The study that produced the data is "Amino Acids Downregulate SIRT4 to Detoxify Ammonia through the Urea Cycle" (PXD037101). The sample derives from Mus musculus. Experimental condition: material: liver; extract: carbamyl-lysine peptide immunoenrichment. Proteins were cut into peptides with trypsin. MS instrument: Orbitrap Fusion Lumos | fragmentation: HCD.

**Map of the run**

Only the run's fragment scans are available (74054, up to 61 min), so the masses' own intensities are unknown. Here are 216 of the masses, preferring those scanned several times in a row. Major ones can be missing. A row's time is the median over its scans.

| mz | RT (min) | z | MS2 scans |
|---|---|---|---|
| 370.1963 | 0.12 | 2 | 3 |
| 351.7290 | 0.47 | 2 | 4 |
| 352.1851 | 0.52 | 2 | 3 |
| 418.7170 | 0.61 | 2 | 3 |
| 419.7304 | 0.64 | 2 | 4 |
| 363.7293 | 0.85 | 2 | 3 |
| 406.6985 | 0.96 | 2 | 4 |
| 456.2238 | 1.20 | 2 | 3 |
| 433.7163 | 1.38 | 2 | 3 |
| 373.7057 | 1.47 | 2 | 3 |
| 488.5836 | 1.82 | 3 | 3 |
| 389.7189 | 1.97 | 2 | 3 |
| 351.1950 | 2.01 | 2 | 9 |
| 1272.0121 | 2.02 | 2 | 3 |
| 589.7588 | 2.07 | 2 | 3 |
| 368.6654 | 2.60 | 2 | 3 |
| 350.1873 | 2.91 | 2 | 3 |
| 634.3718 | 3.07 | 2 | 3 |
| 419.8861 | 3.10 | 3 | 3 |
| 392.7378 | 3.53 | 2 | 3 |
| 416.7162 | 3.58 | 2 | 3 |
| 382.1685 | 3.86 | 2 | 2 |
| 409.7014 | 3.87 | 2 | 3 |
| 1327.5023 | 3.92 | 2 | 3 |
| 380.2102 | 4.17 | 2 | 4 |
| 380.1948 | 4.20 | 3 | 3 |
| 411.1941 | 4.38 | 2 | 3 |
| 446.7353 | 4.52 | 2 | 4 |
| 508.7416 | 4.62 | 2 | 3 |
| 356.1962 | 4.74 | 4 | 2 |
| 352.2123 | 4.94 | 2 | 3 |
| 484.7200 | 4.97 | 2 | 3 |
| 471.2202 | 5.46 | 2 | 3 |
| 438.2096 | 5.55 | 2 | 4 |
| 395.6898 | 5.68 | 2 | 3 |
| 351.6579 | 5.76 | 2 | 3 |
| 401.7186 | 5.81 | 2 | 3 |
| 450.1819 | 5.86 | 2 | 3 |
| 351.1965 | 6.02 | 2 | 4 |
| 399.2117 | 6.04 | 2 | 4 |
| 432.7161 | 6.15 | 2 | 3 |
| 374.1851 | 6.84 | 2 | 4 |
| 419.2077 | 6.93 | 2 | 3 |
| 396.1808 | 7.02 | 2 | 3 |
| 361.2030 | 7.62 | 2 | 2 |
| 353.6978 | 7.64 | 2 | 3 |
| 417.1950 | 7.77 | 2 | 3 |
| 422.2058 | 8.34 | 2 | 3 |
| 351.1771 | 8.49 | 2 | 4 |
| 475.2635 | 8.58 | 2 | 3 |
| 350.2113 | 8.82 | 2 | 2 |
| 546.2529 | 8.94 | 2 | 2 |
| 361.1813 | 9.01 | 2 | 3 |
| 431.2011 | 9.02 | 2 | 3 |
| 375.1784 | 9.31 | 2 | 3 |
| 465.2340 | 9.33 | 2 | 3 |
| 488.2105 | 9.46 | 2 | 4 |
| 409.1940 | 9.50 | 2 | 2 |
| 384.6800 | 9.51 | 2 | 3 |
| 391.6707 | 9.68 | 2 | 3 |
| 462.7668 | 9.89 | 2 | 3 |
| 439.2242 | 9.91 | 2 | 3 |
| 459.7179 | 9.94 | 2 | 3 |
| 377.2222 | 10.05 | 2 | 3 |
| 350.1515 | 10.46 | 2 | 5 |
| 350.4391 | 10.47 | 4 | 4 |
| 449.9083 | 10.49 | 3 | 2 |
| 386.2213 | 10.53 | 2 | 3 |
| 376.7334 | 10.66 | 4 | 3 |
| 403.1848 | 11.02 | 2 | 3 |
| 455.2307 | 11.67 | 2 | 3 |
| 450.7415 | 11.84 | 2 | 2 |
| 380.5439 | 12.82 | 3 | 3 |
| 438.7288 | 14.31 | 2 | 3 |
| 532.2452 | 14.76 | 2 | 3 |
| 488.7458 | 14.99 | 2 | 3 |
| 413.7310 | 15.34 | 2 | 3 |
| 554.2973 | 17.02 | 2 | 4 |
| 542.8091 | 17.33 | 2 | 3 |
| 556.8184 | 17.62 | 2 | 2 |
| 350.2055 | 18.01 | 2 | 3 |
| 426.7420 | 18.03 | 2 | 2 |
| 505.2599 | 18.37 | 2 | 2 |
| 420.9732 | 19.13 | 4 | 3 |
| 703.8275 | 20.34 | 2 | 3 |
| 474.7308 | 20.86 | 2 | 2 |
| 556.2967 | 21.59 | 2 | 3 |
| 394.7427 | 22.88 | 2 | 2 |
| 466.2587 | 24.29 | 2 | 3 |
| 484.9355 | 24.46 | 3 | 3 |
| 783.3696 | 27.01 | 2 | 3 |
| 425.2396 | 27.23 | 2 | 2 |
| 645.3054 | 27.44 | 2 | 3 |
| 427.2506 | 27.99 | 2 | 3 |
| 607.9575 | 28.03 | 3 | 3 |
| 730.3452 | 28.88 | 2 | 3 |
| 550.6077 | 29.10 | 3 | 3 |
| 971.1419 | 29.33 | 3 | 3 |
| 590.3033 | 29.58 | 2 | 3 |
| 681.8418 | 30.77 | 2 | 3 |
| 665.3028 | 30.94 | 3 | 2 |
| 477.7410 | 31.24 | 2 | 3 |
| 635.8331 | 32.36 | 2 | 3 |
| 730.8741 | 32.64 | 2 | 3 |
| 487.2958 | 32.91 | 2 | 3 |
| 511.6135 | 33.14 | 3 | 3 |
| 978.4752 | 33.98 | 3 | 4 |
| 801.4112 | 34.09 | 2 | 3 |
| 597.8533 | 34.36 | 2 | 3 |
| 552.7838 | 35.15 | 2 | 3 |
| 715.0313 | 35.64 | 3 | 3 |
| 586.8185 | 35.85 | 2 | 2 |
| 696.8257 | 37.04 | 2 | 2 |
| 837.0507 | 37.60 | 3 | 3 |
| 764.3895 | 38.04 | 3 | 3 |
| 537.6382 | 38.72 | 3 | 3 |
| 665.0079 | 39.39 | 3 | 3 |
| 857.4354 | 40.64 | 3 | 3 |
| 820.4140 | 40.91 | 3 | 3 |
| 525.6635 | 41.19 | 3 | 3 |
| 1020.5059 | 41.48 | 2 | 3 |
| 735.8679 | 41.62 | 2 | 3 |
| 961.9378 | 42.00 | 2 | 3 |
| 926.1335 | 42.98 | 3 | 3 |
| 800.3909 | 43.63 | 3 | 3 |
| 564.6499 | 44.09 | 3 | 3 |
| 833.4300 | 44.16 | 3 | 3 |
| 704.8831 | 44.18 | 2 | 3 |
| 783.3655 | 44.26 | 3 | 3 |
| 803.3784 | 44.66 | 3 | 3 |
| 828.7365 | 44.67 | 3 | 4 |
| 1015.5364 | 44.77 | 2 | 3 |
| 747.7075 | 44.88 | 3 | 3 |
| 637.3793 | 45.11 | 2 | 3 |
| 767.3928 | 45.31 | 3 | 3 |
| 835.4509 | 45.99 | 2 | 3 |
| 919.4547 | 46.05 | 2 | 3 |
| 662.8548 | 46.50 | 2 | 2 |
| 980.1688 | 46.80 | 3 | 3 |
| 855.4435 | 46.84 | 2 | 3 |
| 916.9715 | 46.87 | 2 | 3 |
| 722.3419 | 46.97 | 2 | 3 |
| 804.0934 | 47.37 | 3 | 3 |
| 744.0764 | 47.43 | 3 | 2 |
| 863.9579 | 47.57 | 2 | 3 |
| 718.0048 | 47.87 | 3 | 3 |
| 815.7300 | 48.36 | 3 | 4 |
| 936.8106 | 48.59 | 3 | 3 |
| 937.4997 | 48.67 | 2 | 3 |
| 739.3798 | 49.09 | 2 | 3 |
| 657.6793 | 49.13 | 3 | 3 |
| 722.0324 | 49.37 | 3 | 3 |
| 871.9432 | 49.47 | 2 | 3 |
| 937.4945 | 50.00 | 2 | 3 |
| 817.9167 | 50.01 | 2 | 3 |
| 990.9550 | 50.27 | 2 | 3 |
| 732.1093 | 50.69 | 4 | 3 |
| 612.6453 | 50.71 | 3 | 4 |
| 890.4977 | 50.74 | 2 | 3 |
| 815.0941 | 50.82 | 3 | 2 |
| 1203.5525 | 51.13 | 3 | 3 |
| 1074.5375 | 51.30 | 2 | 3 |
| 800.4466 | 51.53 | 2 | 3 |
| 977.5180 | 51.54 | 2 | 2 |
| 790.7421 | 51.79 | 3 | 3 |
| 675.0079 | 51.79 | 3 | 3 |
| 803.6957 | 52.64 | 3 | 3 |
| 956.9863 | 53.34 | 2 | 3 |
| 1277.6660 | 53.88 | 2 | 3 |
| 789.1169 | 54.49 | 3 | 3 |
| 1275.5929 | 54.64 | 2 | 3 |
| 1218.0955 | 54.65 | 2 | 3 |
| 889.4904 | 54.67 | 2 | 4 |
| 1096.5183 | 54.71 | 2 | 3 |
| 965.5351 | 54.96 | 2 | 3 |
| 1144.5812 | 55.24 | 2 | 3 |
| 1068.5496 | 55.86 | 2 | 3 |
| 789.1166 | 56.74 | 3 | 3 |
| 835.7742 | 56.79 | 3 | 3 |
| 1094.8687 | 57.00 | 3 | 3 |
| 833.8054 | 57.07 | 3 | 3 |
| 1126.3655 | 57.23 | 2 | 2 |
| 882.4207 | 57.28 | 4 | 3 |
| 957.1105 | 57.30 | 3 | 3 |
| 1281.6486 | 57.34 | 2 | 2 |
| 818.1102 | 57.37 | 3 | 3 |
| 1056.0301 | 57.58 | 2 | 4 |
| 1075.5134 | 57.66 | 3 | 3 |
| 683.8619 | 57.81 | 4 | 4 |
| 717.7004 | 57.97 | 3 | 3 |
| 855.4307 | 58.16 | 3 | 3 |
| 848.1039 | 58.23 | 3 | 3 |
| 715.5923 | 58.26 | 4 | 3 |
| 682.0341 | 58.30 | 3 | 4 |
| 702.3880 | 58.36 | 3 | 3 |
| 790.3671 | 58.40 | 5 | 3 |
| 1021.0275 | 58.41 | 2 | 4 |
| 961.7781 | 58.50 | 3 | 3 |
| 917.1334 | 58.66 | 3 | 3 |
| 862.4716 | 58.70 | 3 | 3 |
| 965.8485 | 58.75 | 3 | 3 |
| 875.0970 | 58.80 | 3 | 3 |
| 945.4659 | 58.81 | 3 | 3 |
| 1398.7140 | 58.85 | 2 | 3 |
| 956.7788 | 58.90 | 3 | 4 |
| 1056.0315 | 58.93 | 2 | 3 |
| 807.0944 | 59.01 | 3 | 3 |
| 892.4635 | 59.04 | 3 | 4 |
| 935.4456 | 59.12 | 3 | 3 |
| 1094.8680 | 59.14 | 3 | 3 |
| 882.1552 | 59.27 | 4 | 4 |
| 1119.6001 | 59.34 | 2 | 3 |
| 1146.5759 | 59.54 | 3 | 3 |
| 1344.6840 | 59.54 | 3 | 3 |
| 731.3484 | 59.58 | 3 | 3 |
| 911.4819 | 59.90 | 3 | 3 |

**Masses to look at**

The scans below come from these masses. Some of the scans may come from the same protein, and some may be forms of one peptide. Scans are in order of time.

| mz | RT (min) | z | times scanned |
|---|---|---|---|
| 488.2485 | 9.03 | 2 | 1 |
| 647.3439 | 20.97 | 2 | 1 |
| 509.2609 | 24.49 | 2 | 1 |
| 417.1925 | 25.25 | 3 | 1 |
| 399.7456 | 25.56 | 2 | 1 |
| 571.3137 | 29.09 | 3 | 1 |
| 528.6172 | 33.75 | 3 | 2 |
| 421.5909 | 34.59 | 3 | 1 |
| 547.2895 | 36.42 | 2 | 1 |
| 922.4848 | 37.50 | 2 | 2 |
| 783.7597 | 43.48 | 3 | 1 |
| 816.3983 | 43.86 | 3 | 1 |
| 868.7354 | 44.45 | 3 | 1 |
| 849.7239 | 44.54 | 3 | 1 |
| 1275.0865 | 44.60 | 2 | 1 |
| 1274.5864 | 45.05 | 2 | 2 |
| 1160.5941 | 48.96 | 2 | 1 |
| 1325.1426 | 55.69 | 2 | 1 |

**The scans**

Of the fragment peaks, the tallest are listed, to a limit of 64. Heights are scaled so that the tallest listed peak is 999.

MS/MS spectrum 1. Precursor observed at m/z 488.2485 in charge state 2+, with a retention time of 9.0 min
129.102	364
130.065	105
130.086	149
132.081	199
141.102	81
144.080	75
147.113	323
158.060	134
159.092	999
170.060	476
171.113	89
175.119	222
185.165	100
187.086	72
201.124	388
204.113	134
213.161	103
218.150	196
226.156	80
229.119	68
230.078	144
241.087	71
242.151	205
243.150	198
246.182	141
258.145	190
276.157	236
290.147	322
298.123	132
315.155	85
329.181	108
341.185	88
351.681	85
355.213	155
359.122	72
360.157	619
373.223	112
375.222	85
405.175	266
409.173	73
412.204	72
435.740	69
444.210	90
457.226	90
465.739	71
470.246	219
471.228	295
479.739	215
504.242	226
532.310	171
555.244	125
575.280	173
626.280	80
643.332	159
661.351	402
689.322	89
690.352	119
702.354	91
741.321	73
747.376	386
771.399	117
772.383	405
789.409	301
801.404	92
Best candidate: WQEK(cam)EAK
P(correct): 0.75
Runners-up: other [0.25]
Protein: Indolethylamine N-methyltransferase (Inmt, P40936), if the peptide is right
Assignments:
* 159.092 = immonium W
* 772.383 = y6-NH3
* 661.351 = y5
* 201.124 = y2-NH3
* 129.102 = y1-H2O
* 147.113 = y1
* 789.409 = y6
* 479.739 = p-NH3(2+)
* 218.150 = y2
* 258.145 = y4-NH3(2+)
* 532.310 = y4
* 130.086 = y1-NH3
* 771.399 = y6-H2O
* 329.181 = y3-H2O
* 444.210 = int(EK(cam)E)
* 315.155 = b4(2+)
* 741.321 = b5-NH3

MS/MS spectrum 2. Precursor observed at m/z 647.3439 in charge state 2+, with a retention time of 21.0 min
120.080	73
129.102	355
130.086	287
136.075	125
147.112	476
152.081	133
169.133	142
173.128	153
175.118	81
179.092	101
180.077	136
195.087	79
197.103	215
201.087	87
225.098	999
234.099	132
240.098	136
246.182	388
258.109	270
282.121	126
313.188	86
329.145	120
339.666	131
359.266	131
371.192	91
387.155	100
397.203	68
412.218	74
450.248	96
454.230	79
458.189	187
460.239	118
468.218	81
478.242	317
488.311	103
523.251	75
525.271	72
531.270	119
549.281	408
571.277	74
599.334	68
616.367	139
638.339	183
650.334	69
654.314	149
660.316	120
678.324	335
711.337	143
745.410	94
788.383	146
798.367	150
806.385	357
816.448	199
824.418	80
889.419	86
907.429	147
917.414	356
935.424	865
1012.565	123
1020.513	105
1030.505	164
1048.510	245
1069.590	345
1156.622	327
Best candidate: HSGPVAEQEIVK
P(correct): 0.99
Protein: Indolethylamine N-methyltransferase (Inmt, P40936)
Assignments:
* 225.098 = b2
* 935.424 = b9
* 147.112 = y1
* 549.281 = b6
* 246.182 = y2
* 806.385 = b8
* 917.414 = b9-H2O
* 129.102 = y1-H2O
* 1069.590 = y10
* 678.324 = b7
* 1156.622 = y11
* 478.242 = b5
* 130.086 = y1-NH3
* 258.109 = int(EQ)
* 1048.510 = b10
* 197.103 = a2
* 816.448 = y7
* 458.189 = int(AEQE)
* 638.339 = p-H2O(2+)
* 1030.505 = b10-H2O
* 654.314 = int(PVAEQE)
* 907.429 = a9
* 788.383 = b8-H2O
* 616.367 = y5
* 240.098 = int(EQ-H2O)
* 359.266 = y3
* 339.666 = b7(2+)
* 282.121 = b3
* 1012.565 = y9
* 329.145 = int(AEQ)
* 660.316 = b7-H2O
* 531.270 = b6-H2O
* 460.239 = b5-H2O
* 1020.513 = a10
* 488.311 = y4
* 387.155 = int(EQE)
* 450.248 = a5
* 745.410 = y6
* 371.192 = int(QEI)
* 201.087 = int(AE)
* 468.218 = b9(2+)
* 525.271 = int(PVAEQ)
* 599.334 = y5-NH3

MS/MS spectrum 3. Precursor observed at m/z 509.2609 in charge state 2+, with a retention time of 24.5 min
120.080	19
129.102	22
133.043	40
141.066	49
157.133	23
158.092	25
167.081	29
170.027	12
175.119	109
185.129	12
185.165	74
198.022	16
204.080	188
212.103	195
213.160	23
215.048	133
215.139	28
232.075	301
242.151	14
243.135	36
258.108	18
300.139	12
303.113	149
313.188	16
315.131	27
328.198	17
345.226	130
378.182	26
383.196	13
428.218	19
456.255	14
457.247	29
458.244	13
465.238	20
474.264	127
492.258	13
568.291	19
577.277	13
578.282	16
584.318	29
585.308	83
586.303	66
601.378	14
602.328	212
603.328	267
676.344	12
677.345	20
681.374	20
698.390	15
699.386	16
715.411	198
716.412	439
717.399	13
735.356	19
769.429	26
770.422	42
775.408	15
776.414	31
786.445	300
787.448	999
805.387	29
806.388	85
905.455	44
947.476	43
Best candidate: AC(cam)ALQEGLR
P(correct): 0.99
Protein: Formimidoyltransferase-cyclodeaminase (Ftcd, Q91XD4)
Assignments:
* 232.075 = b2
* 786.445 = y7
* 602.328 = y5
* 715.411 = y6
* 204.080 = a2
* 303.113 = b3
* 345.226 = y3
* 474.264 = y4
* 175.119 = y1
* 585.308 = y5-NH3
* 133.043 = immonium C(cam)
* 584.318 = y5-H2O
* 457.247 = y4-NH3
* 315.131 = int(QEG)
* 769.429 = y7-NH3
* 158.092 = y1-NH3
* 428.218 = int(LQEG)
* 328.198 = y3-NH3
* 313.188 = int(ALQ)
* 698.390 = y6-NH3
* 456.255 = y4-H2O

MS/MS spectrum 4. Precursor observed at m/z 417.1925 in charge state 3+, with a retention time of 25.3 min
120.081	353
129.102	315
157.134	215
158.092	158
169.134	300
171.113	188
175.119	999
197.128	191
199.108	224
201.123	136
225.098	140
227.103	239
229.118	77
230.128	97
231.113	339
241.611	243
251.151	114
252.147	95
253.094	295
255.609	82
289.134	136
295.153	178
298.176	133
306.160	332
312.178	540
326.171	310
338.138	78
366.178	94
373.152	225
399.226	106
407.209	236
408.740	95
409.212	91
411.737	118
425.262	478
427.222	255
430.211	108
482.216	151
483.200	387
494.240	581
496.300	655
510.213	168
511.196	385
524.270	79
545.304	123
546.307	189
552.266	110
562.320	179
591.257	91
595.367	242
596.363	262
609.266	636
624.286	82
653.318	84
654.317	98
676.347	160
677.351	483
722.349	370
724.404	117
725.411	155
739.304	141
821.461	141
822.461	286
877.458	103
Best candidate: QFDHLDSTMR
P(correct): 0.99
Protein: Formimidoyltransferase-cyclodeaminase (Ftcd, Q91XD4)
Assignments:
* 175.119 = y1
* 609.266 = y5
* 494.240 = y4
* 511.196 = b4-NH3
* 722.349 = y6
* 120.081 = immonium F
* 306.160 = y2
* 407.209 = y3
* 373.152 = b3-H2O
* 510.213 = b4-H2O
* 158.092 = y1-NH3
* 739.304 = b6-NH3
* 289.134 = y2-NH3
* 430.211 = y7(2+)
* 366.178 = int(DHL)
* 591.257 = y5-H2O
* 255.609 = b4-H2O(2+)

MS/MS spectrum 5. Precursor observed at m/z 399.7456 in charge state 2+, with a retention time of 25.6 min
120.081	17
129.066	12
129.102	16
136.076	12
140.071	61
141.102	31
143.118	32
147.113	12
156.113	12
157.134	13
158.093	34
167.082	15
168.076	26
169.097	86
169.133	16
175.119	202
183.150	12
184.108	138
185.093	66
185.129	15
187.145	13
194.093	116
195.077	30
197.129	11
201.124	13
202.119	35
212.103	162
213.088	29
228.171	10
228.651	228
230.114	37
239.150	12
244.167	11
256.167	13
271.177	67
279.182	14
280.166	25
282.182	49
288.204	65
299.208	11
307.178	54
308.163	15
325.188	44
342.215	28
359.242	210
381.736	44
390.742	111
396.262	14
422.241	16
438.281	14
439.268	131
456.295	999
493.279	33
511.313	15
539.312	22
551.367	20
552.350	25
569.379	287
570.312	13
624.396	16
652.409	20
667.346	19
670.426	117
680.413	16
Best candidate: QTLPAIR
P(correct): 0.99
Protein: Formimidoyltransferase-cyclodeaminase (Ftcd, Q91XD4)
Assignments:
* 456.295 = y4
* 569.379 = y5
* 228.651 = y4(2+)
* 359.242 = y3
* 175.119 = y1
* 212.103 = b2-H2O
* 439.268 = y4-NH3
* 670.426 = y6
* 390.742 = p-H2O(2+)
* 169.097 = int(PA)
* 271.177 = y2-NH3
* 288.204 = y2
* 282.182 = int(LPA)
* 325.188 = b3-H2O
* 230.114 = b2
* 202.119 = a2
* 158.093 = y1-NH3
* 493.279 = b5-H2O
* 141.102 = int(PA-CO)
* 213.088 = b2-NH3
* 342.215 = y3-NH3
* 552.350 = y5-NH3
* 652.409 = y6-H2O
* 422.241 = b4-H2O
* 185.129 = int(AI)
* 438.281 = y4-H2O
* 157.134 = int(AI-CO)

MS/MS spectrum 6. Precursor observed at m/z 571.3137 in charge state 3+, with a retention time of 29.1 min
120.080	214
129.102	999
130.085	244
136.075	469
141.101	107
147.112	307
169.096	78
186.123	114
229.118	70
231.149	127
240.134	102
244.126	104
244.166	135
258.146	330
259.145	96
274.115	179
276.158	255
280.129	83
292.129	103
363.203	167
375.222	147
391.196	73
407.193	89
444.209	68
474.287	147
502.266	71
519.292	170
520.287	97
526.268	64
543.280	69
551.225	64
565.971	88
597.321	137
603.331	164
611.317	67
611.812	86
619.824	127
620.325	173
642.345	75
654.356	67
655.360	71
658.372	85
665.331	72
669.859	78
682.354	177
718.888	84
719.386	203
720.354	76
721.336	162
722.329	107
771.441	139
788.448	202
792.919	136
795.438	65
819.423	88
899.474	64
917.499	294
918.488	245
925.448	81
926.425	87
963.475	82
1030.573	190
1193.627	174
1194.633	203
Best candidate: KFSGVYLEK(cam)EVVEK
P(correct): 0.90
Protein: Indolethylamine N-methyltransferase (Inmt, P40936)
Assignments:
* 129.102 = y1-H2O
* 136.075 = immonium Y
* 258.146 = y2-H2O
* 147.112 = y1
* 917.499 = y7
* 276.158 = y2
* 130.085 = y1-NH3
* 120.080 = immonium F
* 1194.633 = y9+i
* 788.448 = y6
* 1030.573 = y8
* 274.115 = int(FSG-H2O)
* 682.354 = b6
* 1193.627 = y9
* 620.325 = b10(2+)+i
* 519.292 = b5
* 363.203 = b3
* 603.331 = y5
* 375.222 = y3
* 474.287 = y4
* 597.321 = y9(2+)
* 619.824 = b10(2+)
* 292.129 = int(FSG)
* 259.145 = b2-NH3
* 407.193 = int(SGVY)
* 718.888 = b12(2+)
* 391.196 = int(FSGV)
* 665.331 = b6-NH3
* 502.266 = b5-NH3
* 229.118 = int(EV)
* 444.209 = int(EK(cam)E)
* 654.356 = a6
* 611.317 = b10-NH3(2+)
* 795.438 = b7
* 899.474 = y7-H2O

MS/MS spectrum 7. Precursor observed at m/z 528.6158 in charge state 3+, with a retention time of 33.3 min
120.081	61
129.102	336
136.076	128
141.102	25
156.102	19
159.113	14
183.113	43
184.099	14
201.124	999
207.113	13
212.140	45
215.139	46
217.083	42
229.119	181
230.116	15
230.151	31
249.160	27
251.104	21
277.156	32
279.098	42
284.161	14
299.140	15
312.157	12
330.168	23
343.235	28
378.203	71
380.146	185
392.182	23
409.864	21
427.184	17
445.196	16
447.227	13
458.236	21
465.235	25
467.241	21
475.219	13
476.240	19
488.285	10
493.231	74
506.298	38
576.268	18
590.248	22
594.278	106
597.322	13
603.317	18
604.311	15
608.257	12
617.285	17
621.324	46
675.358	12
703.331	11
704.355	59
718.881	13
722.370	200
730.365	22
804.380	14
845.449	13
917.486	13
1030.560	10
Best candidate: FSGVYLEK(cam)EVVEK
P(correct): 0.35
Runners-up: other [0.65]
Protein: Indolethylamine N-methyltransferase (Inmt, P40936), if the peptide is right
Assignments:
* 129.102 = y1-H2O
* 136.076 = immonium Y
* 120.081 = immonium F
* 597.322 = y9(2+)
* 718.881 = y12(2+)
* 917.486 = y7
* 207.113 = a2
* 675.358 = y11(2+)
* 1030.560 = y8

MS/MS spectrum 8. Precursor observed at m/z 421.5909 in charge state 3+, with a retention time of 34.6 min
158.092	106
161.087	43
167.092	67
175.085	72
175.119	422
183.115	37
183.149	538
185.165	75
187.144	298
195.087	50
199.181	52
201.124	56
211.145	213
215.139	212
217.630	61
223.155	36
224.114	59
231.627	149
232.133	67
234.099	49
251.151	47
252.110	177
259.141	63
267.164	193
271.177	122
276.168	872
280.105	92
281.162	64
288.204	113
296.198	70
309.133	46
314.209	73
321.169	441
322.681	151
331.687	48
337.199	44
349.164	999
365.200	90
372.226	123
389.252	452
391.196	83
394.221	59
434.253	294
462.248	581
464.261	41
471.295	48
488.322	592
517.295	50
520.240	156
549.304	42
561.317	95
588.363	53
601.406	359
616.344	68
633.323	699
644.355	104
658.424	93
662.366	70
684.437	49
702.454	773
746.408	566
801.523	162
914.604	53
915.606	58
Best candidate: PGGHLVTLVTLR
P(correct): 0.99
Protein: Indolethylamine N-methyltransferase (Inmt, P40936)
Assignments:
* 349.164 = b4
* 702.454 = y6
* 488.322 = y4
* 462.248 = b5
* 389.252 = y3
* 321.169 = a4
* 175.119 = y1
* 601.406 = y5
* 187.144 = int(TL-CO)
* 434.253 = a5
* 215.139 = int(TL)
* 252.110 = int(GGH)
* 801.523 = y7
* 322.681 = b7-H2O(2+)
* 231.627 = b5(2+)
* 372.226 = y3-NH3
* 271.177 = y2-NH3
* 288.204 = y2
* 158.092 = y1-NH3
* 644.355 = b7-H2O
* 561.317 = b6
* 314.209 = int(LVT)
* 175.085 = b4(2+)
* 296.198 = int(LVT-H2O)
* 662.366 = b7
* 167.092 = int(GH-CO)
* 281.162 = b6(2+)
* 915.606 = y8+i
* 201.124 = int(VT)
* 914.604 = y8
* 195.087 = int(GH)
* 684.437 = y6-H2O
* 331.687 = b7(2+)
* 471.295 = y4-NH3
* 251.151 = int(HL)
* 183.115 = int(VT-H2O)
* 223.155 = int(HL-CO)

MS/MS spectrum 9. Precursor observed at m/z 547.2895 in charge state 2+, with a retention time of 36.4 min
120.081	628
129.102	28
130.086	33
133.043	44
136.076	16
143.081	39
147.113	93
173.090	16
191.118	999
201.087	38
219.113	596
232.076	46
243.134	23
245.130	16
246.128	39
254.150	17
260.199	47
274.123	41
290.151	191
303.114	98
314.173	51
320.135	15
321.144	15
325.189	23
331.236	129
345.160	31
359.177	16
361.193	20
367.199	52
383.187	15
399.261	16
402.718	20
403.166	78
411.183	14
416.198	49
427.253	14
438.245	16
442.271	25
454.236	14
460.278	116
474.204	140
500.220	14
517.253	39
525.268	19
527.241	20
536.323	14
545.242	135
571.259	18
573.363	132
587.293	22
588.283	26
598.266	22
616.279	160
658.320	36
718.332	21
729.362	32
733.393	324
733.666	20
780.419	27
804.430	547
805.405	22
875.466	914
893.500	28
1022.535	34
Best candidate: AFAAC(cam)LEAIK
P(correct): 0.99
Protein: Formimidoyltransferase-cyclodeaminase (Ftcd, Q91XD4)
Assignments:
* 191.118 = a2
* 875.466 = y8
* 120.081 = immonium F
* 219.113 = b2
* 804.430 = y7
* 733.393 = y6
* 290.151 = b3
* 474.204 = int(AC(cam)LE)
* 573.363 = y5
* 331.236 = y3
* 460.278 = y4
* 303.114 = int(AAC(cam))
* 147.113 = y1
* 403.166 = int(C(cam)LE)
* 367.199 = y6(2+)
* 314.173 = int(LEA)
* 416.198 = int(AAC(cam)L)
* 260.199 = y2
* 232.076 = int(AC(cam))
* 133.043 = immonium C(cam)
* 274.123 = int(C(cam)L)
* 246.128 = int(C(cam)L-CO)
* 143.081 = int(AA)
* 201.087 = int(EA)
* 1022.535 = y9
* 130.086 = y1-NH3
* 345.160 = int(AC(cam)L)
* 129.102 = y1-H2O
* 442.271 = y4-H2O
* 243.134 = int(LE)
* 402.718 = y7(2+)
* 427.253 = int(LEAI)

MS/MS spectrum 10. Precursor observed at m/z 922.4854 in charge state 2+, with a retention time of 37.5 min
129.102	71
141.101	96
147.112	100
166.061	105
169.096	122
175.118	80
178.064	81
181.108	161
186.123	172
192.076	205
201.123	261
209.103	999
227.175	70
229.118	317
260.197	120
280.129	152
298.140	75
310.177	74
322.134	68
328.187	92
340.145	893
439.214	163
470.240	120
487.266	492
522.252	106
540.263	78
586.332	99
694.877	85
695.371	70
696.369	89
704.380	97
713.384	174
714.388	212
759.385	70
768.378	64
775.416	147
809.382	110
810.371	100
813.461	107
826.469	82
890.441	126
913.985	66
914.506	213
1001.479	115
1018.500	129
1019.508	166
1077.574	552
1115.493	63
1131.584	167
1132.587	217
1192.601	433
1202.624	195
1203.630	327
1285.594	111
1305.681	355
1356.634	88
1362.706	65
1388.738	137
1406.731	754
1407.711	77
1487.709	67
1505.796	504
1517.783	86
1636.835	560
Best candidate: EVVEK(cam)AIQDAGC(cam)QVLK
P(correct): 0.75
Runners-up: other [0.25]
Protein: Indolethylamine N-methyltransferase (Inmt, P40936), if the peptide is right
Assignments:
* 229.118 = b2
* 201.123 = a2
* 1132.587 = y10+i
* 1202.624 = y11
* 713.384 = b6
* 1131.584 = y10
* 1019.508 = y9+i
* 439.214 = b4-H2O
* 775.416 = y7
* 1018.500 = y9
* 890.441 = y8
* 260.197 = y2
* 1001.479 = y9-NH3
* 147.112 = y1
* 704.380 = y6
* 328.187 = b3
* 826.469 = b7
* 310.177 = b3-H2O
* 129.102 = y1-H2O
* 695.371 = b6-H2O

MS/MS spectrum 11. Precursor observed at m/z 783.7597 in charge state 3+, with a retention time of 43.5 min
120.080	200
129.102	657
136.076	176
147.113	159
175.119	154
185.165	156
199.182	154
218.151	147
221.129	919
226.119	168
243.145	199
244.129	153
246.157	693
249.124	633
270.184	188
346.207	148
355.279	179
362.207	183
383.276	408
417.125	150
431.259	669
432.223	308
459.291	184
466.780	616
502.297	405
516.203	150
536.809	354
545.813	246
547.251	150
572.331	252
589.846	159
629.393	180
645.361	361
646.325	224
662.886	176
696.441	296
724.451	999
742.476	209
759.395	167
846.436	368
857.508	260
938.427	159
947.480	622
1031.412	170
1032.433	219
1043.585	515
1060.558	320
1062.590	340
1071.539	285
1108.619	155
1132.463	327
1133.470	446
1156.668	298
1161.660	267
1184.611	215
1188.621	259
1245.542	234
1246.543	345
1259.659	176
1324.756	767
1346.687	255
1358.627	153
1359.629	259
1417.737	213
Best candidate: RLIPPFHAASAQLTSLVDADAR
P(correct): 0.99
Protein: Formimidoyltransferase-cyclodeaminase (Ftcd, Q91XD4)
Assignments:
* 724.451 = b6
* 246.157 = y2
* 431.259 = b7(2+)
* 947.480 = y9
* 466.780 = b8(2+)
* 383.276 = b3
* 502.297 = b9(2+)
* 846.436 = y8
* 645.361 = b12(2+)
* 536.809 = b10-H2O(2+)
* 1060.558 = y10
* 432.223 = y4
* 1161.660 = b11
* 1188.621 = y11
* 1346.687 = y13
* 572.331 = b11-H2O(2+)
* 545.813 = b10(2+)
* 646.325 = y6
* 1417.737 = y14
* 120.080 = immonium F
* 355.279 = a3
* 1259.659 = y12
* 759.395 = y7
* 175.119 = y1
* 547.251 = y5

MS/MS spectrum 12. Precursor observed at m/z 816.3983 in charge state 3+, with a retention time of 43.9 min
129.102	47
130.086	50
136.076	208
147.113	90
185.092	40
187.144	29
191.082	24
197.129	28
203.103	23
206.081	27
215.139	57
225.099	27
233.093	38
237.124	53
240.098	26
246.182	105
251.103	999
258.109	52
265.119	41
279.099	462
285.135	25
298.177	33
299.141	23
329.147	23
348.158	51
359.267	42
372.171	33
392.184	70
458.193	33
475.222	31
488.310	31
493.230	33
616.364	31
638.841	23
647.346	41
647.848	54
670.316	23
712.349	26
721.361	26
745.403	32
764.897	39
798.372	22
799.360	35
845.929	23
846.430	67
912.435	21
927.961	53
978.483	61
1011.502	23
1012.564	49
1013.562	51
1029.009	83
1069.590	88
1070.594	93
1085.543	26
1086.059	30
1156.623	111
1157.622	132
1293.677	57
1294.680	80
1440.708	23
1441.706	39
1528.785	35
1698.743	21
Compared with scan 2, this peptide measures about 1153.50 Da heavier. Shared peaks include scan 2's y2, y3, y4, y5, y6, y9, y10 and y11.
Best candidate: DYLTTYYSFHSGPVAEQEIVK
P(correct): 0.99
Protein: Indolethylamine N-methyltransferase (Inmt, P40936)
Assignments:
* 251.103 = a2
* 279.099 = b2
* 136.076 = immonium Y
* 1157.622 = y11+i
* 1156.623 = y11
* 246.182 = y2
* 1070.594 = y10+i
* 147.113 = y1
* 1069.590 = y10
* 1294.680 = y12+i
* 392.184 = b3
* 215.139 = int(LT)
* 1293.677 = y12
* 647.848 = y12(2+)+i
* 237.124 = int(TY-CO)
* 258.109 = int(EQ)
* 1013.562 = y9+i
* 130.086 = y1-NH3
* 1012.564 = y9
* 129.102 = y1-H2O
* 359.267 = y3
* 265.119 = int(TY)
* 647.346 = y12(2+)
* 185.092 = int(TT-H2O)
* 493.230 = b4
* 745.403 = y6
* 616.364 = y5
* 488.310 = y4
* 475.222 = b4-H2O
* 187.144 = int(LT-CO)
* 197.129 = int(PV)
* 225.099 = int(HS)
* 240.098 = int(EQ-H2O)
* 285.135 = int(FH)
* 203.103 = int(TT)
* 329.147 = int(AEQ)
* 638.841 = y12-NH3(2+)
* 845.929 = y15(2+)

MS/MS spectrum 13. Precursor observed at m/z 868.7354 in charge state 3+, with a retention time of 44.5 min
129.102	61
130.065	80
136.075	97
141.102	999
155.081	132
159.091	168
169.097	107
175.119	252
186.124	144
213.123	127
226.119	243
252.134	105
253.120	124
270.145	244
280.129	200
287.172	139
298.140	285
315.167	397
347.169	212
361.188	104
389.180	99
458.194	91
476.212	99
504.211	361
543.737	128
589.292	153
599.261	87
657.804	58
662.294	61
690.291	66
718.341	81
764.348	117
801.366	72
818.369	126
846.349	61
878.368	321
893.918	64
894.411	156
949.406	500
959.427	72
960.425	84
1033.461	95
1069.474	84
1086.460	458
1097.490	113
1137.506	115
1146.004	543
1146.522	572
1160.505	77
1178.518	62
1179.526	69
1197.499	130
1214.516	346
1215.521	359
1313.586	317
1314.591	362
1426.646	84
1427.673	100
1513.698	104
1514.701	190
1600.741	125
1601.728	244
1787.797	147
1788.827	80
Best candidate: (cam)-KEPGAYDWSSIVQHAC(cam)ELEGDR
P(correct): 0.40
Runners-up: K(cam)EPGAYDWSSIVQHAC(cam)ELEGDR [0.35]; other [0.25]
The fragments leave the site open.
Protein: Indolethylamine N-methyltransferase (Inmt, P40936), if the peptide is right
Assignments for the leading candidate:
* 949.406 = y8
* 1086.460 = y9
* 315.167 = b2
* 1314.591 = y11+i
* 504.211 = int(PGAYD)
* 1215.521 = b21(2+)
* 1214.516 = y10
* 878.368 = y7
* 1313.586 = y11
* 298.140 = b2-NH3
* 175.119 = y1
* 226.119 = b4-H2O(2+)
* 347.169 = y3
* 1514.701 = y13+i
* 159.091 = immonium W
* 589.292 = y5
* 186.124 = b1
* 287.172 = a2
* 155.081 = int(PG)
* 1197.499 = y10-NH3
* 543.737 = y9(2+)
* 818.369 = b7
* 1600.741 = y14
* 1513.698 = y13
* 389.180 = int(PGAY)
* 476.212 = y4
* 136.075 = immonium Y
* 458.194 = y4-H2O
* 599.261 = y10-NH3(2+)
* 1426.646 = y12
* 718.341 = y6
* 1160.505 = b10-H2O
* 1179.526 = b10+i
* 690.291 = int(PGAYDW)
* 893.918 = y15(2+)
* 1178.518 = b10

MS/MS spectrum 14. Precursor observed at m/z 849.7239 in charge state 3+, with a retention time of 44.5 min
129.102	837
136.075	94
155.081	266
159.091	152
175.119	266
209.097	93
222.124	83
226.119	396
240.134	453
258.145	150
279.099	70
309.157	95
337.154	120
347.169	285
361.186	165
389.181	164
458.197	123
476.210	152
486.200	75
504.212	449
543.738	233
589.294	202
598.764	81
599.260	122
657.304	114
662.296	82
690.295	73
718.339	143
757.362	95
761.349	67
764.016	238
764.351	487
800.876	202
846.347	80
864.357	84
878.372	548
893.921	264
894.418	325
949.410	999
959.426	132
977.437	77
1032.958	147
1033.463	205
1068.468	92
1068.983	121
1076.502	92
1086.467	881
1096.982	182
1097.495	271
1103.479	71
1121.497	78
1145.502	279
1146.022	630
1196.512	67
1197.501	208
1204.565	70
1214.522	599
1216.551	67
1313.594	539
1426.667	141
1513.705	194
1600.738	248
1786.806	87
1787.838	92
Best candidate: KEPGAYDWSSIVQHAC(cam)ELEGDR
P(correct): 0.99
Protein: Indolethylamine N-methyltransferase (Inmt, P40936)
Assignments:
* 949.410 = y8
* 1086.467 = y9
* 1214.522 = y10
* 878.372 = y7
* 1313.594 = y11
* 764.351 = y20(3+)+i
* 240.134 = b2-H2O
* 504.212 = int(PGAYD)
* 226.119 = int(PGA)
* 894.418 = y15(2+)+i
* 347.169 = y3
* 1145.502 = y20(2+)
* 175.119 = y1
* 155.081 = int(PG)
* 893.921 = y15(2+)
* 1600.738 = y14
* 764.016 = y20(3+)
* 543.738 = y9(2+)
* 1197.501 = y10-NH3
* 1033.463 = y17(2+)+i
* 589.294 = y5
* 800.876 = y14(2+)
* 1513.705 = y13
* 1096.982 = y19(2+)
* 389.181 = int(PGAY)
* 476.210 = y4
* 159.091 = immonium W
* 258.145 = b2
* 1032.958 = y17(2+)
* 718.339 = y6
* 1426.667 = y12
* 458.197 = y4-H2O
* 599.260 = y10-NH3(2+)
* 657.304 = y11(2+)
* 757.362 = y13(2+)
* 136.075 = immonium Y
* 1068.468 = y18(2+)
* 1786.806 = y15
* 598.764 = y10-H2O(2+)
* 1121.497 = b10
* 1103.479 = b10-H2O
* 279.099 = int(YD)
* 761.349 = b7
* 1216.551 = b11-H2O
* 1196.512 = y10-H2O

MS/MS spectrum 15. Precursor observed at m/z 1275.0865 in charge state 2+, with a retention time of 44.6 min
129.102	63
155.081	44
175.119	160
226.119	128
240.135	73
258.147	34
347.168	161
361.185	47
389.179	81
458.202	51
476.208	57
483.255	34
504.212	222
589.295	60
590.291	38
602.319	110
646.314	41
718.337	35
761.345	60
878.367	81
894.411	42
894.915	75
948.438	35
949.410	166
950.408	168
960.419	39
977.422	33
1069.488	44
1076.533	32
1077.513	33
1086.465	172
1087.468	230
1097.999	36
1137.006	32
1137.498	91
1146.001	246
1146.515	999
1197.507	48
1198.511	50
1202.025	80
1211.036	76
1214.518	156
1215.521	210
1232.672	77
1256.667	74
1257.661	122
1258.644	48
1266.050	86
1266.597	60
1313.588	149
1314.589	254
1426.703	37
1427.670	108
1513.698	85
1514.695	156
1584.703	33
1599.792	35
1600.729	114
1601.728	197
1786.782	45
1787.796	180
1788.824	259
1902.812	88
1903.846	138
Best candidate: KEPGAYDWSSIVQ(deam)HAC(cam)ELEGDR at M+1
P(correct): 0.90
Protein: Indolethylamine N-methyltransferase (Inmt, P40936)
Assignments:
* 1314.589 = y11
* 1146.001 = y20(2+)
* 1087.468 = y9+i
* 504.212 = int(PGAYD)
* 1215.521 = y10
* 1601.728 = y14
* 1787.796 = y15
* 1086.465 = y9
* 950.408 = y8+i
* 949.410 = y8
* 347.168 = y3
* 175.119 = y1
* 1514.695 = y13
* 226.119 = int(PGA)
* 1427.670 = y12
* 1137.498 = y20-NH3(2+)
* 1902.812 = y16
* 1266.050 = p-NH3(2+)
* 389.179 = int(PGAY)
* 878.367 = y7
* 1202.025 = y21-NH3(2+)
* 894.915 = y15(2+)+i
* 240.135 = b2-H2O
* 761.345 = b7
* 589.295 = y5
* 476.208 = y4
* 458.202 = y4-H2O
* 1198.511 = y10-H2O+i
* 1197.507 = y10-H2O
* 155.081 = int(PG)
* 894.411 = y15(2+)
* 646.314 = b6
* 718.337 = y6
* 483.255 = b5
* 258.147 = b2
* 1584.703 = y14-NH3
* 1137.006 = y20-H2O(2+)

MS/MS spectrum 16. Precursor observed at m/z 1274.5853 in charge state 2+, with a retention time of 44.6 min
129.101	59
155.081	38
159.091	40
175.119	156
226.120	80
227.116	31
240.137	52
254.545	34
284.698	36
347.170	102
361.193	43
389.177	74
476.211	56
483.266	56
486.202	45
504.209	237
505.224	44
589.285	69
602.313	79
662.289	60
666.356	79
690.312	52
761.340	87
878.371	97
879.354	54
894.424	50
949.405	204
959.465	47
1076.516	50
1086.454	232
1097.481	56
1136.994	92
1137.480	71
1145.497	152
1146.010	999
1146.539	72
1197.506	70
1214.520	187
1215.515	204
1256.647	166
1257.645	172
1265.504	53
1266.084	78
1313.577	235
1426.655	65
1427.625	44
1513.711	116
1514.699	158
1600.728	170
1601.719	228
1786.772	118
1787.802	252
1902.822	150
Best candidate: KEPGAYDWSSIVQHAC(cam)ELEGDR at M+1
P(correct): 0.98
Protein: Indolethylamine N-methyltransferase (Inmt, P40936)
Assignments:
* 504.209 = int(PGAYD)
* 1313.577 = y11
* 1086.454 = y9
* 1601.719 = y14+i
* 949.405 = y8
* 1215.515 = y10+i
* 1214.520 = y10
* 1600.728 = y14
* 175.119 = y1
* 1145.497 = y20(2+)
* 1513.711 = y13
* 347.170 = y3
* 878.371 = y7
* 1136.994 = y20-NH3(2+)
* 761.340 = b7
* 226.120 = int(PGA)
* 1197.506 = y10-NH3
* 589.285 = y5
* 1426.655 = y12
* 476.211 = y4
* 240.137 = b2-H2O
* 159.091 = immonium W

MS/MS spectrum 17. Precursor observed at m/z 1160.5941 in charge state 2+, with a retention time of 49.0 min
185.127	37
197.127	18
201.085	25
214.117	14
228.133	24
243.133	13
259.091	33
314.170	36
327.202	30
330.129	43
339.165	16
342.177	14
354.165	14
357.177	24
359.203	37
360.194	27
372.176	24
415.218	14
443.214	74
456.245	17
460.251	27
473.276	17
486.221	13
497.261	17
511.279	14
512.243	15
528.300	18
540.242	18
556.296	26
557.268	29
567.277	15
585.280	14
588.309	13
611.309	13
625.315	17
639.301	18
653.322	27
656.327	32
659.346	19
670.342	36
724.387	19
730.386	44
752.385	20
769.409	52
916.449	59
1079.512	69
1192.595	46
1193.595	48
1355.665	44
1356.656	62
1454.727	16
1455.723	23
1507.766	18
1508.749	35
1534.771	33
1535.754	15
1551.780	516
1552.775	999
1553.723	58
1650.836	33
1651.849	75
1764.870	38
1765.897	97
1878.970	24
Best candidate: LAEELNVPVYLYGEAAQTPSR
P(correct): 0.99
Protein: Formimidoyltransferase-cyclodeaminase (Ftcd, Q91XD4)
Assignments:
* 1551.780 = y14
* 443.214 = b4
* 1079.512 = y10
* 916.449 = y9
* 769.409 = b7
* 1193.595 = y11+i
* 1192.595 = y11
* 1355.665 = y12
* 730.386 = y7
* 330.129 = int(AEE)
* 359.203 = y3
* 185.127 = b2
* 314.170 = b3
* 670.342 = b6
* 1650.836 = y15
* 327.202 = int(LNV)
* 360.194 = int(PVY)
* 460.251 = y4
* 556.296 = b5
* 372.176 = int(EEL)
* 357.177 = int(ELN)
* 1455.723 = y13+i
* 752.385 = b7-NH3
* 659.346 = y6
* 528.300 = a5
* 473.276 = int(PVYL)
* 456.245 = int(ELNV)
* 339.165 = int(ELN-H2O)
* 1454.727 = y13
* 342.177 = y3-NH3
* 415.218 = a4
* 354.165 = int(EEL-H2O)
* 486.221 = int(EELN)
* 588.309 = y5

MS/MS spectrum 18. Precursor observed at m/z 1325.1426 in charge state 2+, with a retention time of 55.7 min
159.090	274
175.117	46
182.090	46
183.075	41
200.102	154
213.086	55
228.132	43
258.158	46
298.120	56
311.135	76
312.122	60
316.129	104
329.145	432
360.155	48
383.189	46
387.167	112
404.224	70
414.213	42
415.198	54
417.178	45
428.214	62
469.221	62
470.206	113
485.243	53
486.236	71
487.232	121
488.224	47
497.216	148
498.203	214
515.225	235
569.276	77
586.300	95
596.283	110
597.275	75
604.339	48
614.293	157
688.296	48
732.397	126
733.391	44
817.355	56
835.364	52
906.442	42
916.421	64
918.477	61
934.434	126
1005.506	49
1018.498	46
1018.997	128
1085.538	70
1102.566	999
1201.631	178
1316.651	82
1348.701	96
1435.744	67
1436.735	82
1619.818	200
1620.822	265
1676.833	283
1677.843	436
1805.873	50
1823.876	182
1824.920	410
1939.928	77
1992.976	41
Best candidate: QAEWVPDFGPSSFVPSWGATVTGAR
P(correct): 0.99
Protein: Formimidoyltransferase-cyclodeaminase (Ftcd, Q91XD4)
Assignments:
* 1102.566 = y11
* 1677.843 = y17+i
* 329.145 = b3
* 1676.833 = y17
* 159.090 = immonium W
* 1620.822 = y16+i
* 515.225 = b4
* 498.203 = b4-NH3
* 1619.818 = y16
* 1823.876 = y18
* 1201.631 = y12
* 614.293 = b5
* 200.102 = b2
* 497.216 = b4-H2O
* 732.397 = y8
* 487.232 = a4
* 387.167 = int(AEW)
* 596.283 = b5-H2O
* 316.129 = int(EW)
* 1348.701 = y13
* 586.300 = a5
* 1436.735 = y14+i
* 311.135 = b3-H2O
* 597.275 = b5-NH3
* 486.236 = int(AEWV)
* 404.224 = y4
* 1085.538 = y11-NH3
* 1435.744 = y14
* 918.477 = y9
* 312.122 = b3-NH3
* 298.120 = int(EW-H2O)
* 213.086 = int(PD)
* 415.198 = int(EWV)
* 1805.873 = y18-H2O
* 1005.506 = y10
* 360.155 = int(PDF)
* 604.339 = y6
* 182.090 = b2-H2O
* 175.117 = y1
* 1018.498 = y20(2+)
* 417.178 = int(PDFG)
* 183.075 = b2-NH3

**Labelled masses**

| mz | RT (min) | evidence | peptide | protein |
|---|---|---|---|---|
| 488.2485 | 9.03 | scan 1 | WQEK(cam)EAK (uncertain) | Inmt, if the peptide is right |
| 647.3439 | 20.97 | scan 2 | HSGPVAEQEIVK | Inmt |
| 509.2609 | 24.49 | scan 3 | AC(cam)ALQEGLR | Ftcd |
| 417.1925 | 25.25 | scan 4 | QFDHLDSTMR | Ftcd |
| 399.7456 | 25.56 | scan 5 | QTLPAIR | Ftcd |
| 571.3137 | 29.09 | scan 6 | KFSGVYLEK(cam)EVVEK | Inmt |
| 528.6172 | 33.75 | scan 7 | FSGVYLEK(cam)EVVEK (only a guess) | Inmt, if the peptide is right |
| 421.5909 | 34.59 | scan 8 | PGGHLVTLVTLR | Inmt |
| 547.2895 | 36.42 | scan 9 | AFAAC(cam)LEAIK | Ftcd |
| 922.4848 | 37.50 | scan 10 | EVVEK(cam)AIQDAGC(cam)QVLK (uncertain) | Inmt, if the peptide is right |
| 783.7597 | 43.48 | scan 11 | RLIPPFHAASAQLTSLVDADAR | Ftcd |
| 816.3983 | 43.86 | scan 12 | DYLTTYYSFHSGPVAEQEIVK | Inmt |
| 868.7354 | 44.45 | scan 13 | (cam)-KEPGAYDWSSIVQHAC(cam)ELEGDR (only a guess) | Inmt, if the peptide is right |
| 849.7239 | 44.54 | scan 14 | KEPGAYDWSSIVQHAC(cam)ELEGDR | Inmt |
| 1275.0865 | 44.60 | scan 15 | KEPGAYDWSSIVQ(deam)HAC(cam)ELEGDR at M+1 | Inmt |
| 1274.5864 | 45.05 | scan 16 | KEPGAYDWSSIVQHAC(cam)ELEGDR at M+1 | Inmt |
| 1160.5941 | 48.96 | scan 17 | LAEELNVPVYLYGEAAQTPSR | Ftcd |
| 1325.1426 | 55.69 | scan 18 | QAEWVPDFGPSSFVPSWGATVTGAR | Ftcd |

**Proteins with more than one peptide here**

- Scans 2, 6, 8, 12, 14, 15 and 16: 5 peptides of Indolethylamine N-methyltransferase (Inmt, P40936). These scans cover residues 20-40, 101-122, 190-201 and 211-224 of its 264 residues. Scans 1, 7, 10 and 13 may belong here too.
- Scans 3, 4, 5, 9, 11, 17 and 18: 7 peptides of Formimidoyltransferase-cyclodeaminase (Ftcd, Q91XD4). These scans cover residues 115-142, 155-179, 383-424 and 437-445 of its 541 residues.